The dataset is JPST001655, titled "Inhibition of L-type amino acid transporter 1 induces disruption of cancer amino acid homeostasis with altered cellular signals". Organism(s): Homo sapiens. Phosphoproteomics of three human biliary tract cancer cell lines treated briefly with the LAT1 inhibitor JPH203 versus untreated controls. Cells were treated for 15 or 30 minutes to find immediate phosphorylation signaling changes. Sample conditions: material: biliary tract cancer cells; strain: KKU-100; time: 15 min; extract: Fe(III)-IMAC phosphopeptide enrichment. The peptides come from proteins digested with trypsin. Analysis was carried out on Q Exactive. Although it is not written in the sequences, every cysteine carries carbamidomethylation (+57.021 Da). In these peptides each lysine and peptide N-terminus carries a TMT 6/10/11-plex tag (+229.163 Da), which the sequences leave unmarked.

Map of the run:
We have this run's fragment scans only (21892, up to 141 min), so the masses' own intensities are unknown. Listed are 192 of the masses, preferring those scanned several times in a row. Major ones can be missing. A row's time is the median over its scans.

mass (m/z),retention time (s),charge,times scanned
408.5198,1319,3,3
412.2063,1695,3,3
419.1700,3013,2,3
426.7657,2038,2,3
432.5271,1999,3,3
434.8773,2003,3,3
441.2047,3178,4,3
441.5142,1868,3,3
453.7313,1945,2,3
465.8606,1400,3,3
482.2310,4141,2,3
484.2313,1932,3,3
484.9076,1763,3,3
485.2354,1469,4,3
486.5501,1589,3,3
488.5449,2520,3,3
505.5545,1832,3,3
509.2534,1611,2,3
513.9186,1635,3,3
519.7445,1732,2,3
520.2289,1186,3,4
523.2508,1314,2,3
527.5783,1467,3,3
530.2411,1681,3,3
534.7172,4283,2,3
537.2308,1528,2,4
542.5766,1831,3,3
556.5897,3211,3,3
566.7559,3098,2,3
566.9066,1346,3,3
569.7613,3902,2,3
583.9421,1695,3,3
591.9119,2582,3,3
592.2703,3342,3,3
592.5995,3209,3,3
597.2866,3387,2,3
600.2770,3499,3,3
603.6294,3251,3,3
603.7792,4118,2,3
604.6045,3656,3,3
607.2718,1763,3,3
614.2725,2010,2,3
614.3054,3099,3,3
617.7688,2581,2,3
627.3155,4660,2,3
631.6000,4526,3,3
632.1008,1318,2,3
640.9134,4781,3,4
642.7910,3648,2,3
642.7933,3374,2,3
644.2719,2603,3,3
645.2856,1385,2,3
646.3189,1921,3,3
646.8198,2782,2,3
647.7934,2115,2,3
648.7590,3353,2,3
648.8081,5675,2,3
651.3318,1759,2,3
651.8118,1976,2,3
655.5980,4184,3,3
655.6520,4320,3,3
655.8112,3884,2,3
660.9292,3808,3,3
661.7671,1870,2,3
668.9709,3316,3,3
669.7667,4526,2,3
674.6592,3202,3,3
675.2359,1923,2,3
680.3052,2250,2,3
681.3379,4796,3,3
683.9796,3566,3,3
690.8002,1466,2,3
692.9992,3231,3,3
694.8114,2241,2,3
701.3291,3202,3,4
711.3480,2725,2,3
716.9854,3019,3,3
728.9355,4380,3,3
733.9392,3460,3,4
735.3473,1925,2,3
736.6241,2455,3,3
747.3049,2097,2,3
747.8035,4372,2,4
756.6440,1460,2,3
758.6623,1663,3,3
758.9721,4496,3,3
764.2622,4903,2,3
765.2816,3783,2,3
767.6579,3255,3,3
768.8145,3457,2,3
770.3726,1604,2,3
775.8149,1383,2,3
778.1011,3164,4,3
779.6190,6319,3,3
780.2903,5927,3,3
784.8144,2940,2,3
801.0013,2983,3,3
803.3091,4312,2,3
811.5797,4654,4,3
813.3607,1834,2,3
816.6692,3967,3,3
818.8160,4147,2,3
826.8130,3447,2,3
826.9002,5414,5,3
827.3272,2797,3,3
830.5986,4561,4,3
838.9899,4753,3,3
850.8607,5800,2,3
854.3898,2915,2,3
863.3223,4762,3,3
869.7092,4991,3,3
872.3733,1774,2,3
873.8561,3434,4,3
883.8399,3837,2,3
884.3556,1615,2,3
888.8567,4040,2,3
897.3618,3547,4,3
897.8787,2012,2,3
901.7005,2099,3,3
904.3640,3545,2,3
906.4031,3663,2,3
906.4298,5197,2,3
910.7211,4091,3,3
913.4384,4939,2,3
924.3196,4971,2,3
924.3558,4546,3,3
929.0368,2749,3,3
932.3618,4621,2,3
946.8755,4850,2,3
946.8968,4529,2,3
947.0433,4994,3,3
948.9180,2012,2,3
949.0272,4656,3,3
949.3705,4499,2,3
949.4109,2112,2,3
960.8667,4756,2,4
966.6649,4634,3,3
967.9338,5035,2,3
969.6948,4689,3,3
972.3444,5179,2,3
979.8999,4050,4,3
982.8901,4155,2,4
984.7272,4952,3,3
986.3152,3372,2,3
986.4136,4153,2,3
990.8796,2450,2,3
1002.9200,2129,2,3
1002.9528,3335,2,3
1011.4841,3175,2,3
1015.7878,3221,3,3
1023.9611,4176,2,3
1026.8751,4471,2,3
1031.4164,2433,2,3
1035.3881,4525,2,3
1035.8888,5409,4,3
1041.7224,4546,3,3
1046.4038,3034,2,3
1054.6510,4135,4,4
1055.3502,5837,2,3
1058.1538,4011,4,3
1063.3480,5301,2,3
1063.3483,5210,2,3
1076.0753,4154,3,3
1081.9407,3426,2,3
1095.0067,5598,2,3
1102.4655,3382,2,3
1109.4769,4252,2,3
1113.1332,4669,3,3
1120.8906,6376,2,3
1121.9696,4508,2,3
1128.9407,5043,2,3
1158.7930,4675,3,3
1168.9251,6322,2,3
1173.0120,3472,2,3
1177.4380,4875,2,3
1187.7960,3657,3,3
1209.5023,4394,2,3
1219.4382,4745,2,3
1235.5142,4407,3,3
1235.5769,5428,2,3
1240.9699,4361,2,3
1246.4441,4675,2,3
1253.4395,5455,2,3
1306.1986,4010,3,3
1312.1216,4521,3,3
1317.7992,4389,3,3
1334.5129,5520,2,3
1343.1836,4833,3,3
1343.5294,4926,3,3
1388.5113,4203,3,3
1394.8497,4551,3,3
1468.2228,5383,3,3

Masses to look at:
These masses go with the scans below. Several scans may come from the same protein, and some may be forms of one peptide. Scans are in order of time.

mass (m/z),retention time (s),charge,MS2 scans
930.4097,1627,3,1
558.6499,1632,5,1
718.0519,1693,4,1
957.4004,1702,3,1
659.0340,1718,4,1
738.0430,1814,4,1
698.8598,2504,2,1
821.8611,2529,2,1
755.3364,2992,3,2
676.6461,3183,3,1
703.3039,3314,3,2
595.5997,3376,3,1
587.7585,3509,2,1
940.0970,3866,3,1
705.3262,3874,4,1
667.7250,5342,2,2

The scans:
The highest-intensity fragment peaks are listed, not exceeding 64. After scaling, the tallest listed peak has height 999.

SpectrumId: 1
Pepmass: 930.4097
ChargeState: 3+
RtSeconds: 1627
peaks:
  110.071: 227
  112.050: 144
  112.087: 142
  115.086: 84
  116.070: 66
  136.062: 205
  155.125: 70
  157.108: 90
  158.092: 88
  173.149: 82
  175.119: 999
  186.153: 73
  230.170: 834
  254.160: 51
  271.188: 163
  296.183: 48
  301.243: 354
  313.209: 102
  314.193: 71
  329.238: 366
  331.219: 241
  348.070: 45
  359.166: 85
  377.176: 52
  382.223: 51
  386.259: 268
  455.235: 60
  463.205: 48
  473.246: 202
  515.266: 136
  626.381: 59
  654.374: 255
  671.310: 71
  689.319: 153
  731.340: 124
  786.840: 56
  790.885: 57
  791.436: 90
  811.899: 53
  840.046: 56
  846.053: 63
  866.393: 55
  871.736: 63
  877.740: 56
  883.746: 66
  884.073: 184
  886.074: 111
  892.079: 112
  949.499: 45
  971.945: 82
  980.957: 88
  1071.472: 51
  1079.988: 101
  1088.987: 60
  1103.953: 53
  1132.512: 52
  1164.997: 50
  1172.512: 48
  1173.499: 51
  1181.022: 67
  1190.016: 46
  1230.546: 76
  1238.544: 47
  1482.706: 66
Fragment ions: 175.119 = y1 +R | 331.219 = y2 +R | 329.238 = b1 +V | 386.259 = b2 +G | 654.374 = b5 +PGN | 791.436 = b6 +H | 949.499 = b8 +GT | 980.957 = b18++ | 1088.987 = b20++ +TD | 157.108 = y1-H2O | 158.092 = y1-NH3 | 313.209 = y2-H2O | 314.193 = y2-NH3 | 515.266 = y4-H3PO4 | 731.340 = y6-H3PO4 | 971.945 = b18-H2O++ | 1079.988 = b20-H2O++ | 1181.022 = b22-H3PO4++ | 301.243 = a1 | 626.381 = a5 | 463.205 = int(PGNHG) | 110.071 = immonium H | 112.087 = immonium R-NH3 | 230.170 = intact tag
Proposed peptide: VGPGNHGTEGSGGERHSDTDS(ph)DRR [0.85]

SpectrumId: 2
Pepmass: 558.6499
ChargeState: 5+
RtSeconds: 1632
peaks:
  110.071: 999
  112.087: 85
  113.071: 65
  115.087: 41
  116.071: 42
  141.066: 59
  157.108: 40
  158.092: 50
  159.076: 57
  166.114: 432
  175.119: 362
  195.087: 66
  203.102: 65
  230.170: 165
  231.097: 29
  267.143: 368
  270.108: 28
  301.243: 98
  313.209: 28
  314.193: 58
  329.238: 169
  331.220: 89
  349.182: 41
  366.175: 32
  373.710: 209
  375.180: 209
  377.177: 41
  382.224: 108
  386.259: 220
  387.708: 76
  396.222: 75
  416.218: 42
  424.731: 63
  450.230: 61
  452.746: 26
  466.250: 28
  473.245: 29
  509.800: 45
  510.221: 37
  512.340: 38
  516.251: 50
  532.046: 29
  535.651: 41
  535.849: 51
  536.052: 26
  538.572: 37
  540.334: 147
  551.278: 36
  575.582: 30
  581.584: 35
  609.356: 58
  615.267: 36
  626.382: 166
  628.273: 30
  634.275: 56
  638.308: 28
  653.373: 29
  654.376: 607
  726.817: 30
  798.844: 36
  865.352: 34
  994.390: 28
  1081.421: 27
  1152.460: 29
The same neutral mass as scan 1, at another charge and at about the same time. A modification may sit on another residue here, which would move the fragments between the two sites. Recurring here: that scan's b1, b2, b5, y1 and y2.
Fragment ions: 175.119 = y1 +R | 331.220 = y2 +R | 166.114 = y2++ | 267.143 = y4++ +SD | 375.180 = y6++ +TD | 329.238 = b1 +V | 386.259 = b2 +G | 540.334 = b4 +PG | 654.376 = b5 +N | 396.222 = b6++ +H | 424.731 = b7++ +G | 157.108 = y1-H2O | 158.092 = y1-NH3 | 313.209 = y2-H2O | 314.193 = y2-NH3 | 516.251 = y4-NH3 | 366.175 = y6-H2O++ | 387.708 = b6-NH3++ | 416.218 = b7-NH3++ | 466.250 = b8-H3PO4++ | 301.243 = a1 | 512.340 = a4 | 626.382 = a5 | 195.087 = int(HG) | 110.071 = immonium H | 112.087 = immonium R-NH3 | 230.170 = intact tag
Proposed peptide: VGPGNHGT(ph)EGSGGERHSDTDSDRR [0.50]; VGPGNHGTEGSGGERHS(ph)DTDSDRR [0.20]; VGPGNHGTEGS(ph)GGERHSDTDSDRR [0.15]
The site of the modification is ambiguous.

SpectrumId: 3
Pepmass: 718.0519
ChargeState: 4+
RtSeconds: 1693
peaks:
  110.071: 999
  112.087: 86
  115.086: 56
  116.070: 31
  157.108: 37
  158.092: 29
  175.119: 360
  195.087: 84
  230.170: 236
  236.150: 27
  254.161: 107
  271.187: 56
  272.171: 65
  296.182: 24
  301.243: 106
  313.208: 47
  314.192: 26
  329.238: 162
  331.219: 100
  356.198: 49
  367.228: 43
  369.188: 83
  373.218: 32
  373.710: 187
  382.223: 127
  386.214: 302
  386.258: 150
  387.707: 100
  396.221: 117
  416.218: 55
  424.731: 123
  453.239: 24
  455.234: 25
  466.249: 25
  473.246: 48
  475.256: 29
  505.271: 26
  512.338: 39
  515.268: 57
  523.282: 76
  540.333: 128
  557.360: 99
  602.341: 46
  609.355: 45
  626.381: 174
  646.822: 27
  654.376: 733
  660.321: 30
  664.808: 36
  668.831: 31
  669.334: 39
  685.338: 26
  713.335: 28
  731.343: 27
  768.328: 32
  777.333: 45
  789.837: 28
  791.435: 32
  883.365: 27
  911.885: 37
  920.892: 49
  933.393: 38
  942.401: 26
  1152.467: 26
Fragment ions: 175.119 = y1 +R | 331.219 = y2 +R | 329.238 = b1 +V | 386.258 = b2 +G | 540.333 = b4 +PG | 654.376 = b5 +N | 791.435 = b6 +H | 396.221 = b6++ | 424.731 = b7++ +G | 475.256 = b8++ +T | 668.831 = b13++ | 157.108 = y1-H2O | 158.092 = y1-NH3 | 313.208 = y2-H2O | 314.192 = y2-NH3 | 515.268 = y4-H3PO4 | 731.343 = y6-H3PO4 | 387.707 = b6-NH3++ | 416.218 = b7-NH3++ | 466.249 = b8-H2O++ | 301.243 = a1 | 512.338 = a4 | 626.381 = a5 | 195.087 = int(HG) | 110.071 = immonium H | 112.087 = immonium R-NH3 | 230.170 = intact tag | 669.334 = b13++ isotope
Proposed peptide: VGPGNHGTEGSGGERHS(ph)DTDS(ph)DRR [0.30]; VGPGNHGTEGS(ph)GGERHSDTDS(ph)DRR [0.30]; VGPGNHGT(ph)EGSGGERHSDTDS(ph)DRR [0.25]
The site of the modification is ambiguous.

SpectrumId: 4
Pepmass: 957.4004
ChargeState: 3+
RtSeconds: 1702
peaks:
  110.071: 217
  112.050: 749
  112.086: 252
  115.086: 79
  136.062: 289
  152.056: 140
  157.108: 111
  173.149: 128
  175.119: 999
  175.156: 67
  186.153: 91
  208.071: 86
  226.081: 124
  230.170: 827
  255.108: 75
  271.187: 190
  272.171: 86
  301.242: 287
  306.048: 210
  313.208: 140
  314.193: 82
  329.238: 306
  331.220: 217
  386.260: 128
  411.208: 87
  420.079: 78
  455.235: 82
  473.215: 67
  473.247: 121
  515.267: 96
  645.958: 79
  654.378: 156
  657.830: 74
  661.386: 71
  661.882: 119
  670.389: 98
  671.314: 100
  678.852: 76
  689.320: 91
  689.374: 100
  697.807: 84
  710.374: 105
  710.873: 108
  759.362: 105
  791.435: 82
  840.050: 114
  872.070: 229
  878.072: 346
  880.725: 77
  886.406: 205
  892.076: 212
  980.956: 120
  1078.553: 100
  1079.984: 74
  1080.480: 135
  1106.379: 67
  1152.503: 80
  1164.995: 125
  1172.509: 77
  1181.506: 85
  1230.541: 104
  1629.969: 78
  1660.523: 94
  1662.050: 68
Fragment ions: 175.119 = y1 +R | 331.220 = y2 +R | 329.238 = b1 +V | 386.260 = b2 +G | 654.378 = b5 +PGN | 791.435 = b6 +H | 1078.553 = b9 +GTE | 980.956 = b18++ | 157.108 = y1-H2O | 313.208 = y2-H2O | 314.193 = y2-NH3 | 515.267 = y4-H3PO4 | 1079.984 = b20-H3PO4++ | 301.242 = a1 | 110.071 = immonium H | 112.086 = immonium R-NH3 | 230.170 = intact tag | 1080.480 = b20-H3PO4++ isotope
Proposed peptide: VGPGNHGTEGSGGERHSDT(ph)DS(ph)DRR at M+1 [0.65]; VGPGNHGTEGSGGERHS(ph)DTDS(ph)DRR at M+1 [0.10]; VGPGNHGTEGS(ph)GGERHSDTDS(ph)DRR at M+1 [0.10]
The site of the modification is ambiguous.

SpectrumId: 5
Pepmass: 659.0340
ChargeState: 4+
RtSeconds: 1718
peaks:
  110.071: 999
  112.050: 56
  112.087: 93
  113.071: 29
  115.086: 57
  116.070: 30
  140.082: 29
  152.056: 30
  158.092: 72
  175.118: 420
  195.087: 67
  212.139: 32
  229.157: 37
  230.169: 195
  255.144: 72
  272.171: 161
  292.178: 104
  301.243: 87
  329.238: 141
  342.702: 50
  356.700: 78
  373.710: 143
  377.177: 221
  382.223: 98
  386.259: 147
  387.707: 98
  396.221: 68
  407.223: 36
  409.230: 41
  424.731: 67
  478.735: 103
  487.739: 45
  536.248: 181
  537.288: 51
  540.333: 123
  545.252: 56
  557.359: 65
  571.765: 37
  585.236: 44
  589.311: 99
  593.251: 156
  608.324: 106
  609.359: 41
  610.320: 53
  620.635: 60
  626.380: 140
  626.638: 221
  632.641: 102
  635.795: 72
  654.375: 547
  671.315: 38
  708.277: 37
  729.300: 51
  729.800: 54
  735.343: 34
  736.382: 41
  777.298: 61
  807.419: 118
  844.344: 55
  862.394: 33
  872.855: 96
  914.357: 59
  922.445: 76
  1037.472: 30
Against scan 1, this peptide measures about 156.10 Da lighter. The peaks in common include scan 1's b1, b2, b5 and y1.
Fragment ions: 175.118 = y1 +R | 377.177 = y3 +SD | 593.251 = y5 +TD | 708.277 = y6 +D | 329.238 = b1 +V | 386.259 = b2 +G | 540.333 = b4 +PG | 654.375 = b5 +N | 396.221 = b6++ +H | 424.731 = b7++ +G | 158.092 = y1-NH3 | 777.298 = y7-H3PO4 | 914.357 = y8-H3PO4 | 729.300 = y14-H3PO4++ | 844.344 = y16-H3PO4++ | 872.855 = y17-H3PO4++ | 387.707 = b6-NH3++ | 301.243 = a1 | 626.380 = a5 | 195.087 = int(HG) | 110.071 = immonium H | 112.087 = immonium R-NH3 | 230.169 = intact tag | 729.800 = y14-H3PO4++ isotope
Proposed peptide: VGPGNHGTEGSGGERHS(ph)DTDSDR [0.95]

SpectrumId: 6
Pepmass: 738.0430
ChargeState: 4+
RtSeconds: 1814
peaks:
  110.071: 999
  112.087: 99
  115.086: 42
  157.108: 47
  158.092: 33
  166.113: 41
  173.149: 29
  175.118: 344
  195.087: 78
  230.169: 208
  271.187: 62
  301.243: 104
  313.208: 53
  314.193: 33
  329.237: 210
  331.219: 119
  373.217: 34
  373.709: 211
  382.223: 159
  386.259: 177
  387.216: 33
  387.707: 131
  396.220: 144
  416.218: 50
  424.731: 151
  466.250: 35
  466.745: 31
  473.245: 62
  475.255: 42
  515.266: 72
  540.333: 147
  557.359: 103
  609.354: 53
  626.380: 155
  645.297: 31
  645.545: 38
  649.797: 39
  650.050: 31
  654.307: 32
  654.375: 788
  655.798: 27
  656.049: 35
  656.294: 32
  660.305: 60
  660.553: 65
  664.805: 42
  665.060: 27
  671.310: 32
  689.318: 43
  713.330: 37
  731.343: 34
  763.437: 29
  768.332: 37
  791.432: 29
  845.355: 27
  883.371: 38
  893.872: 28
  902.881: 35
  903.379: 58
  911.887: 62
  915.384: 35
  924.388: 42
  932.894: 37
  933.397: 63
Fragment ions: 175.118 = y1 +R | 331.219 = y2 +R | 166.113 = y2++ | 329.237 = b1 +V | 386.259 = b2 +G | 540.333 = b4 +PG | 654.375 = b5 +N | 791.432 = b6 +H | 396.220 = b6++ | 424.731 = b7++ +G | 157.108 = y1-H2O | 158.092 = y1-NH3 | 313.208 = y2-H2O | 314.193 = y2-NH3 | 515.266 = y4-H3PO4 | 731.343 = y6-H3PO4 | 933.397 = y8-H3PO4 | 387.216 = b6-H2O++ | 387.707 = b6-NH3++ | 416.218 = b7-NH3++ | 466.250 = b8-H3PO4++ | 301.243 = a1 | 626.380 = a5 | 763.437 = a6 | 195.087 = int(HG) | 110.071 = immonium H | 112.087 = immonium R-NH3 | 230.169 = intact tag
Proposed peptide: VGPGNHGT(ph)EGS(ph)GGERHSDTDS(ph)DRR [0.45]; VGPGNHGTEGS(ph)GGERHS(ph)DTDS(ph)DRR [0.20]; VGPGNHGT(ph)EGSGGERHS(ph)DTDS(ph)DRR [0.10]; VGPGNHGT(ph)EGS(ph)GGERHSDT(ph)DSDRR [0.05]
The site of the modification is ambiguous.

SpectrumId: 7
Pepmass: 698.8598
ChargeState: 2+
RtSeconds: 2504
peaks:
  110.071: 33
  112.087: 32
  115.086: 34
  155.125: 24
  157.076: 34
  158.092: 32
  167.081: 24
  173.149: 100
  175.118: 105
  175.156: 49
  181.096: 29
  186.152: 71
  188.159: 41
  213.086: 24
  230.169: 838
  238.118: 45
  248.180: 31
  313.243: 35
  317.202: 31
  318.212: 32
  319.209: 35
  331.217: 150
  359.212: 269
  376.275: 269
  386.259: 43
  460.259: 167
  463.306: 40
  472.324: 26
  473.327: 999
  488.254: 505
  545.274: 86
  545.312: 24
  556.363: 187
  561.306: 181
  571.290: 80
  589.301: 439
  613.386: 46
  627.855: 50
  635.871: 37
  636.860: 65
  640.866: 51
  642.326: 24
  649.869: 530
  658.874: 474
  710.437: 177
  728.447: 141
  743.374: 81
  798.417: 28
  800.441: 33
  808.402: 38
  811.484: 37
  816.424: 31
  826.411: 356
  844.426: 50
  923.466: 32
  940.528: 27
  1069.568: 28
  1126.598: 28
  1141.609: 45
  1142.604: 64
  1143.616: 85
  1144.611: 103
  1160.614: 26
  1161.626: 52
Fragment ions: 376.275 = y1 +K | 473.327 = y2 +P | 359.212 = b1 +E | 488.254 = b2 +E | 589.301 = b3 +T | 743.374 = b5 +PG | 556.363 = y3-H3PO4 | 613.386 = y4-H3PO4 | 710.437 = y5-H3PO4 | 811.484 = y6-H3PO4 | 940.528 = y7-H3PO4 | 571.290 = b3-H2O | 826.411 = b6-H3PO4 | 923.466 = b7-H3PO4 | 331.217 = a1 | 460.259 = a2 | 561.306 = a3 | 649.869 = prec-H3PO4++ | 230.169 = intact tag
Proposed peptide: EETPGT(ph)PK [0.99]

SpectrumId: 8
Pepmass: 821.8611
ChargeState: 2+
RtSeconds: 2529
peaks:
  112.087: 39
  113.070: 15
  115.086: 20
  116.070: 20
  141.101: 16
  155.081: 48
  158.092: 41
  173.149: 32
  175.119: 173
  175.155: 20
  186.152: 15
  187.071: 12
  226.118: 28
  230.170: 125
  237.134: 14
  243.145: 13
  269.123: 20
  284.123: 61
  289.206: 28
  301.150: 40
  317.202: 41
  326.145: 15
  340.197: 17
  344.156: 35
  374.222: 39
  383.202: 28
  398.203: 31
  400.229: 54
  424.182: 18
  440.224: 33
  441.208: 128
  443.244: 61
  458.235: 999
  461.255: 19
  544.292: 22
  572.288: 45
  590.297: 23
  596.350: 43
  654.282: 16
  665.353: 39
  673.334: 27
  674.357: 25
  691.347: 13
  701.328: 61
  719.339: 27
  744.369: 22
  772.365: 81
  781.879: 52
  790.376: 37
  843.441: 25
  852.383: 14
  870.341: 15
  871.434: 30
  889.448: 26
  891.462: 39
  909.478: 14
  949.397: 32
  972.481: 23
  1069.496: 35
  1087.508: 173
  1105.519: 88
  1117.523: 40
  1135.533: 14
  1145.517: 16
Fragment ions: 175.119 = y1 +R | 458.235 = y4 +PGE | 317.202 = b1 +S | 374.222 = b2 +G | 461.255 = b3 +S | 590.297 = b4 +E | 719.339 = b5 +E | 790.376 = b6 +A | 889.448 = b7 +V | 158.092 = y1-NH3 | 344.156 = y3-NH3 | 440.224 = y4-H2O | 441.208 = y4-NH3 | 443.244 = b3-H2O | 572.288 = b4-H2O | 701.328 = b5-H2O | 772.365 = b6-H2O | 871.434 = b7-H2O | 972.481 = b8-H3PO4 | 1087.508 = b9-H3PO4 | 289.206 = a1 | 691.347 = a5 | 155.081 = int(PG) | 187.071 = int(GE) | 284.123 = int(PGE) | 112.087 = immonium R-NH3 | 230.170 = intact tag
Proposed peptide: SGSEEAVT(ph)DPGER [0.90]; SGS(ph)EEAVTDPGER [0.05]
The site of the modification is ambiguous.

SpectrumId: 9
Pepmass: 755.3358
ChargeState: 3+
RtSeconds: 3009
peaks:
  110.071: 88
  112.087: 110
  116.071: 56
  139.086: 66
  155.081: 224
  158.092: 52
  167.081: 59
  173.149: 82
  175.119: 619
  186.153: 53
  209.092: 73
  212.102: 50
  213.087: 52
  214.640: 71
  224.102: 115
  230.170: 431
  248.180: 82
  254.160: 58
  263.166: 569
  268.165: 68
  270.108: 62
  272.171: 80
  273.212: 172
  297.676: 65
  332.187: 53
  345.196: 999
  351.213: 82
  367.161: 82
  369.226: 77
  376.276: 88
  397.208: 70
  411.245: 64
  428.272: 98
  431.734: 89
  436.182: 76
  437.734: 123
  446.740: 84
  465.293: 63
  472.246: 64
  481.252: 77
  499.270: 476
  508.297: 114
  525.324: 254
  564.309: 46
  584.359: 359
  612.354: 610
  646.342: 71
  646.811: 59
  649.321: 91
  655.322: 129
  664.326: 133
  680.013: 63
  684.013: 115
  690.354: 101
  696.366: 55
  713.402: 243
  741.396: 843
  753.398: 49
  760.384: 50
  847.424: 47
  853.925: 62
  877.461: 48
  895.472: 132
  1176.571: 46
Fragment ions: 175.119 = y1 +R | 428.272 = y3 +PR | 214.640 = y3++ | 525.324 = y4 +P | 263.166 = y4++ | 345.196 = b1 +D | 499.270 = b3 +PG | 612.354 = b4 +L | 741.396 = b5 +E | 895.472 = b7 +PG | 158.092 = y1-NH3 | 411.245 = y3-NH3 | 508.297 = y4-NH3 | 297.676 = y5-H3PO4++ | 446.740 = y9-H3PO4++ | 877.461 = b7-H2O | 1176.571 = b10-H3PO4 | 584.359 = a4 | 713.402 = a5 | 155.081 = int(PG) | 212.102 = int(PGG) | 213.087 = int(PD) | 254.160 = int(PR) | 268.165 = int(PGL) | 270.108 = int(GPD) | 351.213 = int(PPR) | 367.161 = int(PGPD) | 397.208 = int(PGLE) | 112.087 = immonium R-NH3 | 230.170 = intact tag
Proposed peptide: DPGLEPGPDS(ph)PGGSS(ph)PPRR [0.90]; DPGLEPGPDSPGGS(ph)S(ph)PPRR [0.05]
The site of the modification is ambiguous.

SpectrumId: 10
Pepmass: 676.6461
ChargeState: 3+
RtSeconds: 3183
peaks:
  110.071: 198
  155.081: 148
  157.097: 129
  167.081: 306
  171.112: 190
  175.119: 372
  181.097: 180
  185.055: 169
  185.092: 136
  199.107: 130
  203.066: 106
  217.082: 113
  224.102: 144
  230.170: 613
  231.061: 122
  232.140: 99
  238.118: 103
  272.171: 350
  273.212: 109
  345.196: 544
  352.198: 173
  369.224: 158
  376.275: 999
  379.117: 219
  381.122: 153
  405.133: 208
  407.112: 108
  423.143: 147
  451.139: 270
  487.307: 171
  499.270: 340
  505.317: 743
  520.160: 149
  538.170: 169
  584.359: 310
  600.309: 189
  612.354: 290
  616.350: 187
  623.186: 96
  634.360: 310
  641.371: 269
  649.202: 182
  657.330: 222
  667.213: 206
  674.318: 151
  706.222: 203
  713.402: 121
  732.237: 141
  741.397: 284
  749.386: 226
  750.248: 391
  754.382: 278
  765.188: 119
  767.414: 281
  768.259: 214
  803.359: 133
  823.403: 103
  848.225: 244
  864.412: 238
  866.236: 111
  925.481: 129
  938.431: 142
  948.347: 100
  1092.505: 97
Compared with scan 9, this peptide measures about 236.07 Da lighter. Shared peaks include scan 9's b1, b3, b4, b5 and y1.
Fragment ions: 175.119 = y1 +R | 272.171 = y2 +P | 369.224 = y3 +P | 600.309 = y6 +GSS | 657.330 = y7 +G | 754.382 = y8 +P | 345.196 = b1 +D | 499.270 = b3 +PG | 612.354 = b4 +L | 741.397 = b5 +E | 352.198 = y3-NH3 | 823.403 = y9-H3PO4 | 938.431 = y10-H3PO4 | 1092.505 = y12-H3PO4 | 584.359 = a4 | 713.402 = a5 | 230.170 = intact tag
Proposed peptide: DPGLEPGPDS(ph)PGGSSPPR [0.99]

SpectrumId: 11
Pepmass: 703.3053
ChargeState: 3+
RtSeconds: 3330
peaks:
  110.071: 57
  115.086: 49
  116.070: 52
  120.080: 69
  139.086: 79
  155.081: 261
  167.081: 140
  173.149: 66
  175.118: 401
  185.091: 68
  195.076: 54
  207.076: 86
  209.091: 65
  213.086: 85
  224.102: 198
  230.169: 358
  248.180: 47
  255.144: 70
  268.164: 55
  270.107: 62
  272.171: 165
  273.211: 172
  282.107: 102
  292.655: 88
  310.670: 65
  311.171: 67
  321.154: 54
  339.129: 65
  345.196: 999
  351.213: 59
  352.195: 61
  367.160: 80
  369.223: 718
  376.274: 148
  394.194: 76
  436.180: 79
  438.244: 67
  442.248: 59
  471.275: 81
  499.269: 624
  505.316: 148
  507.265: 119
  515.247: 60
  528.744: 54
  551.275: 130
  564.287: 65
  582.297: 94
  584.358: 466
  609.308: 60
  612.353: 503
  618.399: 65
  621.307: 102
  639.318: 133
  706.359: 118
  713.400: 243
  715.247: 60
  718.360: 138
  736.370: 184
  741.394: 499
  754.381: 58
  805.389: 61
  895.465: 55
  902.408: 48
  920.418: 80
Compared with scan 10, the neutral mass is about 79.98 Da heavier. Shared peaks include scan 10's b1, b3, b4, b5, y1, y2 and y3.
Fragment ions: 175.118 = y1 +R | 272.171 = y2 +P | 369.223 = y3 +P | 345.196 = b1 +D | 442.248 = b2 +P | 499.269 = b3 +G | 612.353 = b4 +L | 741.394 = b5 +E | 895.465 = b7 +PG | 255.144 = y2-NH3 | 351.213 = y3-H2O | 352.195 = y3-NH3 | 438.244 = y4-H3PO4 | 582.297 = y6-H3PO4 | 639.318 = y7-H3PO4 | 736.370 = y8-H3PO4 | 471.275 = a3 | 584.358 = a4 | 713.400 = a5 | 155.081 = int(PG) | 185.091 = int(PD-CO) | 213.086 = int(PD) | 268.164 = int(PGL) | 270.107 = int(GPD) | 367.160 = int(PGPD) | 230.169 = intact tag
Proposed peptide: DPGLEPGPDS(ph)PGGSS(ph)PPR [0.95]

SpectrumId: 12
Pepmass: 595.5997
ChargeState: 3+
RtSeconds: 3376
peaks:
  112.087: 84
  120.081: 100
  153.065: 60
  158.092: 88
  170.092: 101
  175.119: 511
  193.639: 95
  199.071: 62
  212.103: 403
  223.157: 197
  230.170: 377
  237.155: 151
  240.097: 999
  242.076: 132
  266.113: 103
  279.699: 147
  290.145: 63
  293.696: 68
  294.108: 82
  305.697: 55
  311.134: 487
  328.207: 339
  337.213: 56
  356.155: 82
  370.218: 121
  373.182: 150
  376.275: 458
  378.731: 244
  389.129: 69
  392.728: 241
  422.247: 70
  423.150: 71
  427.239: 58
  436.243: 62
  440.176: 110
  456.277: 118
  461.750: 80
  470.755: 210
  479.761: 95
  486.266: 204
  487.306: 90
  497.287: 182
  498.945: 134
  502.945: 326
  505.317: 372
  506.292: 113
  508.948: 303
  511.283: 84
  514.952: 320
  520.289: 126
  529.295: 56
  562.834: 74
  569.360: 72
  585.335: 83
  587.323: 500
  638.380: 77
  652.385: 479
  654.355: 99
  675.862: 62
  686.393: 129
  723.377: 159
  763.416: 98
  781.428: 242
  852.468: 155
Fragment ions: 175.119 = y1 +R | 290.145 = y2 +D | 193.639 = b1++ +R | 237.155 = b2++ +S | 293.696 = b3++ +L | 158.092 = y1-NH3 | 373.182 = y3-CH4SO | 486.266 = y4-CH4SO | 585.335 = y5-CH4SO | 456.277 = b2-NH3 | 569.360 = b3-NH3 | 328.207 = b4-H3PO4++ | 392.728 = b5-H3PO4++ | 436.243 = b6-H3PO4++ | 112.087 = immonium R-NH3 | 230.170 = intact tag
Proposed peptide: RSLS(ph)ESS(ph)VIM(ox)DR [0.75]; RSLS(ph)ES(ph)SVIM(ox)DR [0.15]; RSLSES(ph)S(ph)VIM(ox)DR [0.05]
The site of the modification is ambiguous.

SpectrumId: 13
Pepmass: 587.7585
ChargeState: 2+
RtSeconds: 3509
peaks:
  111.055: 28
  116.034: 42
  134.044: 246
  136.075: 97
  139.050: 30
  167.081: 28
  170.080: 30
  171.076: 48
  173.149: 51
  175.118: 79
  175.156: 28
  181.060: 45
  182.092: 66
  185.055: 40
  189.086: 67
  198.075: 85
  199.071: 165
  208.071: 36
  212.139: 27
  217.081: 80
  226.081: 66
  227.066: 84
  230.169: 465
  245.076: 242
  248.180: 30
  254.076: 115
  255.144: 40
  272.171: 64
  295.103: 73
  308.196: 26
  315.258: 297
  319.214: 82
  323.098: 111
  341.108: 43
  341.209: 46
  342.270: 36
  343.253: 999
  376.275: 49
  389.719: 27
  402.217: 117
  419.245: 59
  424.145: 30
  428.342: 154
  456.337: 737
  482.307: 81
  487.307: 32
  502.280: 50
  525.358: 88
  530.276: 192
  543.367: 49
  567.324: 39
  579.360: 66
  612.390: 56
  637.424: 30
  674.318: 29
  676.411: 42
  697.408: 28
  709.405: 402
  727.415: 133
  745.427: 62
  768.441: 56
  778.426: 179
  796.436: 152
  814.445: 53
Fragment ions: 134.044 = y1 +D | 343.253 = b1 +L | 456.337 = b2 +I | 543.367 = b3 +S | 745.427 = b5 +SD | 116.034 = y1-H2O | 245.076 = y2-H2O | 525.358 = b3-H2O | 612.390 = b4-H2O | 727.415 = b5-H2O | 814.445 = b6-H3PO4 | 315.258 = a1 | 428.342 = a2 | 230.169 = intact tag
Proposed peptide: LISSDS(ph)ED [0.90]; LISS(ph)DSED [0.05]
The site of the modification is ambiguous.

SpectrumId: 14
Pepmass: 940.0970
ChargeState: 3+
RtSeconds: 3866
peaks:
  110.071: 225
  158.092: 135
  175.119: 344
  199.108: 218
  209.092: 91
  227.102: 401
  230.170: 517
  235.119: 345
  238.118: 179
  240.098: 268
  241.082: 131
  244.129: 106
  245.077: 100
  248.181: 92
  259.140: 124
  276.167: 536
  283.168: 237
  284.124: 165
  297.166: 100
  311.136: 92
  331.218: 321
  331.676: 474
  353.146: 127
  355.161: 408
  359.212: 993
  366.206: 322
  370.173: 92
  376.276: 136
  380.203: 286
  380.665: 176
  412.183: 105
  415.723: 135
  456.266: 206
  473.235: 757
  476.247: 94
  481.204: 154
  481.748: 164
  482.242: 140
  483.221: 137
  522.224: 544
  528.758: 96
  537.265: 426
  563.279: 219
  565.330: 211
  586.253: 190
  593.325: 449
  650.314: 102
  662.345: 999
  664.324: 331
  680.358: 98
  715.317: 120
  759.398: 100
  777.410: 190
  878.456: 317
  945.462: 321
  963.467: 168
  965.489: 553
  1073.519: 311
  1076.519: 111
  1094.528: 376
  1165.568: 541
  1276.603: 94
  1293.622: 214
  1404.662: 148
Fragment ions: 175.119 = y1 +R | 276.167 = y2 +T | 476.247 = y4 +AE | 563.279 = y5 +S | 664.324 = y6 +T | 777.410 = y7 +L | 878.456 = y8 +T | 965.489 = y9 +S | 1094.528 = y10 +E | 1165.568 = y11 +A | 1293.622 = y12 +Q | 359.212 = b1 +E | 456.266 = b2 +P | 593.325 = b3 +H | 297.166 = b3++ | 380.665 = b4++ +S(ph) | 522.224 = b7++ +PAD | 586.253 = b8++ +Q | 158.092 = y1-NH3 | 259.140 = y2-NH3 | 1076.519 = y10-H2O | 1276.603 = y12-NH3 | 1404.662 = y13-NH3 | 662.345 = b4-H3PO4 | 331.676 = b4-H3PO4++ | 759.398 = b5-H3PO4 | 380.203 = b5-H3PO4++ | 415.723 = b6-H3PO4++ | 945.462 = b7-H3PO4 | 473.235 = b7-H3PO4++ | 1073.519 = b8-H3PO4 | 537.265 = b8-H3PO4++ | 650.314 = b10-H3PO4++ | 331.218 = a1 | 565.330 = a3 | 199.108 = int(PE-CO) | 209.092 = int(PE-H2O) | 227.102 = int(PE) | 235.119 = int(PH) | 284.124 = int(PAD) | 355.161 = int(QPE) | 412.183 = int(PADQ) | 483.221 = int(QPEQ) | 110.071 = immonium H | 230.170 = intact tag
Proposed peptide: EPHS(ph)PADQPEQQAESTLTSAETR [0.99]

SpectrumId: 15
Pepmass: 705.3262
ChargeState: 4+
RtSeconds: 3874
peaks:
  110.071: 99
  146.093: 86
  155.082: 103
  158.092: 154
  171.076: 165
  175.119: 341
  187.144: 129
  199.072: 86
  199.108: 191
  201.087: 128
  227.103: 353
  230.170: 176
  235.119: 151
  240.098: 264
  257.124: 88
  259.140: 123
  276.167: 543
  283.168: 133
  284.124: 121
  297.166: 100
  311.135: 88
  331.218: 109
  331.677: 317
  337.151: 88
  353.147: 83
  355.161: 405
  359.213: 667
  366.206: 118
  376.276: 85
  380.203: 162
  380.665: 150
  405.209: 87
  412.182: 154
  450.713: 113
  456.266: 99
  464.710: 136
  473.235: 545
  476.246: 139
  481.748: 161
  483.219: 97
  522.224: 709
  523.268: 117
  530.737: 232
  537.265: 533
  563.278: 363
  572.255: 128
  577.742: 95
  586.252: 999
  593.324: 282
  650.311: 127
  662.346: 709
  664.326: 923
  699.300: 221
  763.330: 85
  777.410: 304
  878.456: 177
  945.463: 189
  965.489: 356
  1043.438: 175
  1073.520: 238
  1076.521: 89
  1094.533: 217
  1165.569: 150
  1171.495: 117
The same neutral mass as scan 14, in a different charge state and at about the same time. Shared peaks include that scan's y4, y5, y6, y7, y8, y9, y10 and y11.
Fragment ions: 175.119 = y1 +R | 276.167 = y2 +T | 405.209 = y3 +E | 476.246 = y4 +A | 563.278 = y5 +S | 664.326 = y6 +T | 777.410 = y7 +L | 878.456 = y8 +T | 965.489 = y9 +S | 1094.533 = y10 +E | 1165.569 = y11 +A | 359.213 = b1 +E | 456.266 = b2 +P | 593.324 = b3 +H | 297.166 = b3++ | 380.665 = b4++ +S(ph) | 464.710 = b6++ +PA | 1043.438 = b7 +D | 522.224 = b7++ | 1171.495 = b8 +Q | 586.252 = b8++ | 699.300 = b10++ +PE | 763.330 = b11++ +Q | 158.092 = y1-NH3 | 259.140 = y2-NH3 | 1076.521 = y10-H2O | 662.346 = b4-H3PO4 | 331.677 = b4-H3PO4++ | 380.203 = b5-H3PO4++ | 945.463 = b7-H3PO4 | 473.235 = b7-H3PO4++ | 1073.520 = b8-H3PO4 | 537.265 = b8-H3PO4++ | 577.742 = b8-NH3++ | 650.311 = b10-H3PO4++ | 331.218 = a1 | 199.108 = int(PE-CO) | 201.087 = int(AE) | 227.103 = int(PE) | 235.119 = int(PH) | 257.124 = int(QQ) | 284.124 = int(PAD) | 337.151 = int(QPE-H2O) | 355.161 = int(QPE) | 412.182 = int(PADQ) | 483.219 = int(QPEQ) | 110.071 = immonium H | 230.170 = intact tag
Proposed peptide: EPHS(ph)PADQPEQQAESTLTSAETR [0.99]

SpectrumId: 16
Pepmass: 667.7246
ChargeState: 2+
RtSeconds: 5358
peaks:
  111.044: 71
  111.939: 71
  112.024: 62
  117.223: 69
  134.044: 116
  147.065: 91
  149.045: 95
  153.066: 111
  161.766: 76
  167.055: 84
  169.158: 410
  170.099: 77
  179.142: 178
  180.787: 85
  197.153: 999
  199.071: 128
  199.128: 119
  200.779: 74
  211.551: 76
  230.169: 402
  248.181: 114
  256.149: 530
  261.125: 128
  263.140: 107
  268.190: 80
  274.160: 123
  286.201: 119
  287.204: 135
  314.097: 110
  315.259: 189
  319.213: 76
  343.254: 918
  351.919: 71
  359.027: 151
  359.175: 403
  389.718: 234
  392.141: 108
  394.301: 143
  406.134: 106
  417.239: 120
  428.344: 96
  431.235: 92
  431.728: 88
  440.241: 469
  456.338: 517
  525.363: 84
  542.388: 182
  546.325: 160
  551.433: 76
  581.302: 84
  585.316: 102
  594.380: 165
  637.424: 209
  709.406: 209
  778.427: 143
Relative to scan 13, the neutral mass is about 159.93 Da heavier. The peaks in common include that scan's b1, b2 and y1.
Fragment ions: 134.044 = y1 +D | 343.254 = b1 +L | 456.338 = b2 +I | 525.363 = b3-H3PO4 | 315.259 = a1 | 428.344 = a2 | 230.169 = intact tag
Proposed peptide: LIS(ph)S(ph)DS(ph)ED [0.90]

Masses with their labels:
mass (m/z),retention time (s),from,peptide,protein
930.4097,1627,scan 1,VGPGNHGTEGSGGERHSDTDS(ph)DRR,SEC62
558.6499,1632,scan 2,VGPGNHGT(ph)EGSGGERHSDTDSDRR (site uncertain),SEC62
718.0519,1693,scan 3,VGPGNHGTEGSGGERHS(ph)DTDS(ph)DRR (only a guess),"SEC62, if the peptide is right"
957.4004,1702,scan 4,VGPGNHGTEGSGGERHSDT(ph)DS(ph)DRR at M+1 (site uncertain),SEC62
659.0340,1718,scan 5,VGPGNHGTEGSGGERHS(ph)DTDSDR,SEC62
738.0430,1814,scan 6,VGPGNHGT(ph)EGS(ph)GGERHSDTDS(ph)DRR (site uncertain),SEC62
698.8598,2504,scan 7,EETPGT(ph)PK,SEC62
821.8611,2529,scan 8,SGSEEAVT(ph)DPGER (site uncertain),PIEZO1
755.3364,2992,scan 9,DPGLEPGPDS(ph)PGGSS(ph)PPRR (site uncertain),PIEZO1
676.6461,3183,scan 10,DPGLEPGPDS(ph)PGGSSPPR,PIEZO1
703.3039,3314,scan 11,DPGLEPGPDS(ph)PGGSS(ph)PPR,PIEZO1
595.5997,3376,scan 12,RSLS(ph)ESS(ph)VIM(ox)DR (site uncertain),ZNF106
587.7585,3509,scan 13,LISSDS(ph)ED (site uncertain),TERF1
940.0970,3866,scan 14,EPHS(ph)PADQPEQQAESTLTSAETR,ZNF106
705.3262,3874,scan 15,EPHS(ph)PADQPEQQAESTLTSAETR,ZNF106
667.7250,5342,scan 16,LIS(ph)S(ph)DS(ph)ED,TERF1

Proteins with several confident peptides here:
- Scans 1, 2, 4, 5, 6 and 7: 3 peptides of Translocation protein SEC62 (SEC62, Q99442). These scans cover residues 153-160 and 325-348 of its 399 residues. Scan 3 may belong here too.
- Scans 8, 9, 10 and 11: 3 peptides of Piezo-type mechanosensitive ion channel component 1 (PIEZO1, Q92508). These scans cover residues 1382-1400 and 1619-1631 of its 2521 residues.
- Scans 12, 14 and 15: 2 peptides of Zinc finger protein 106 (ZNF106, Q9H2Y7). These scans cover residues 858-869 and 1325-1347 of its 1883 residues.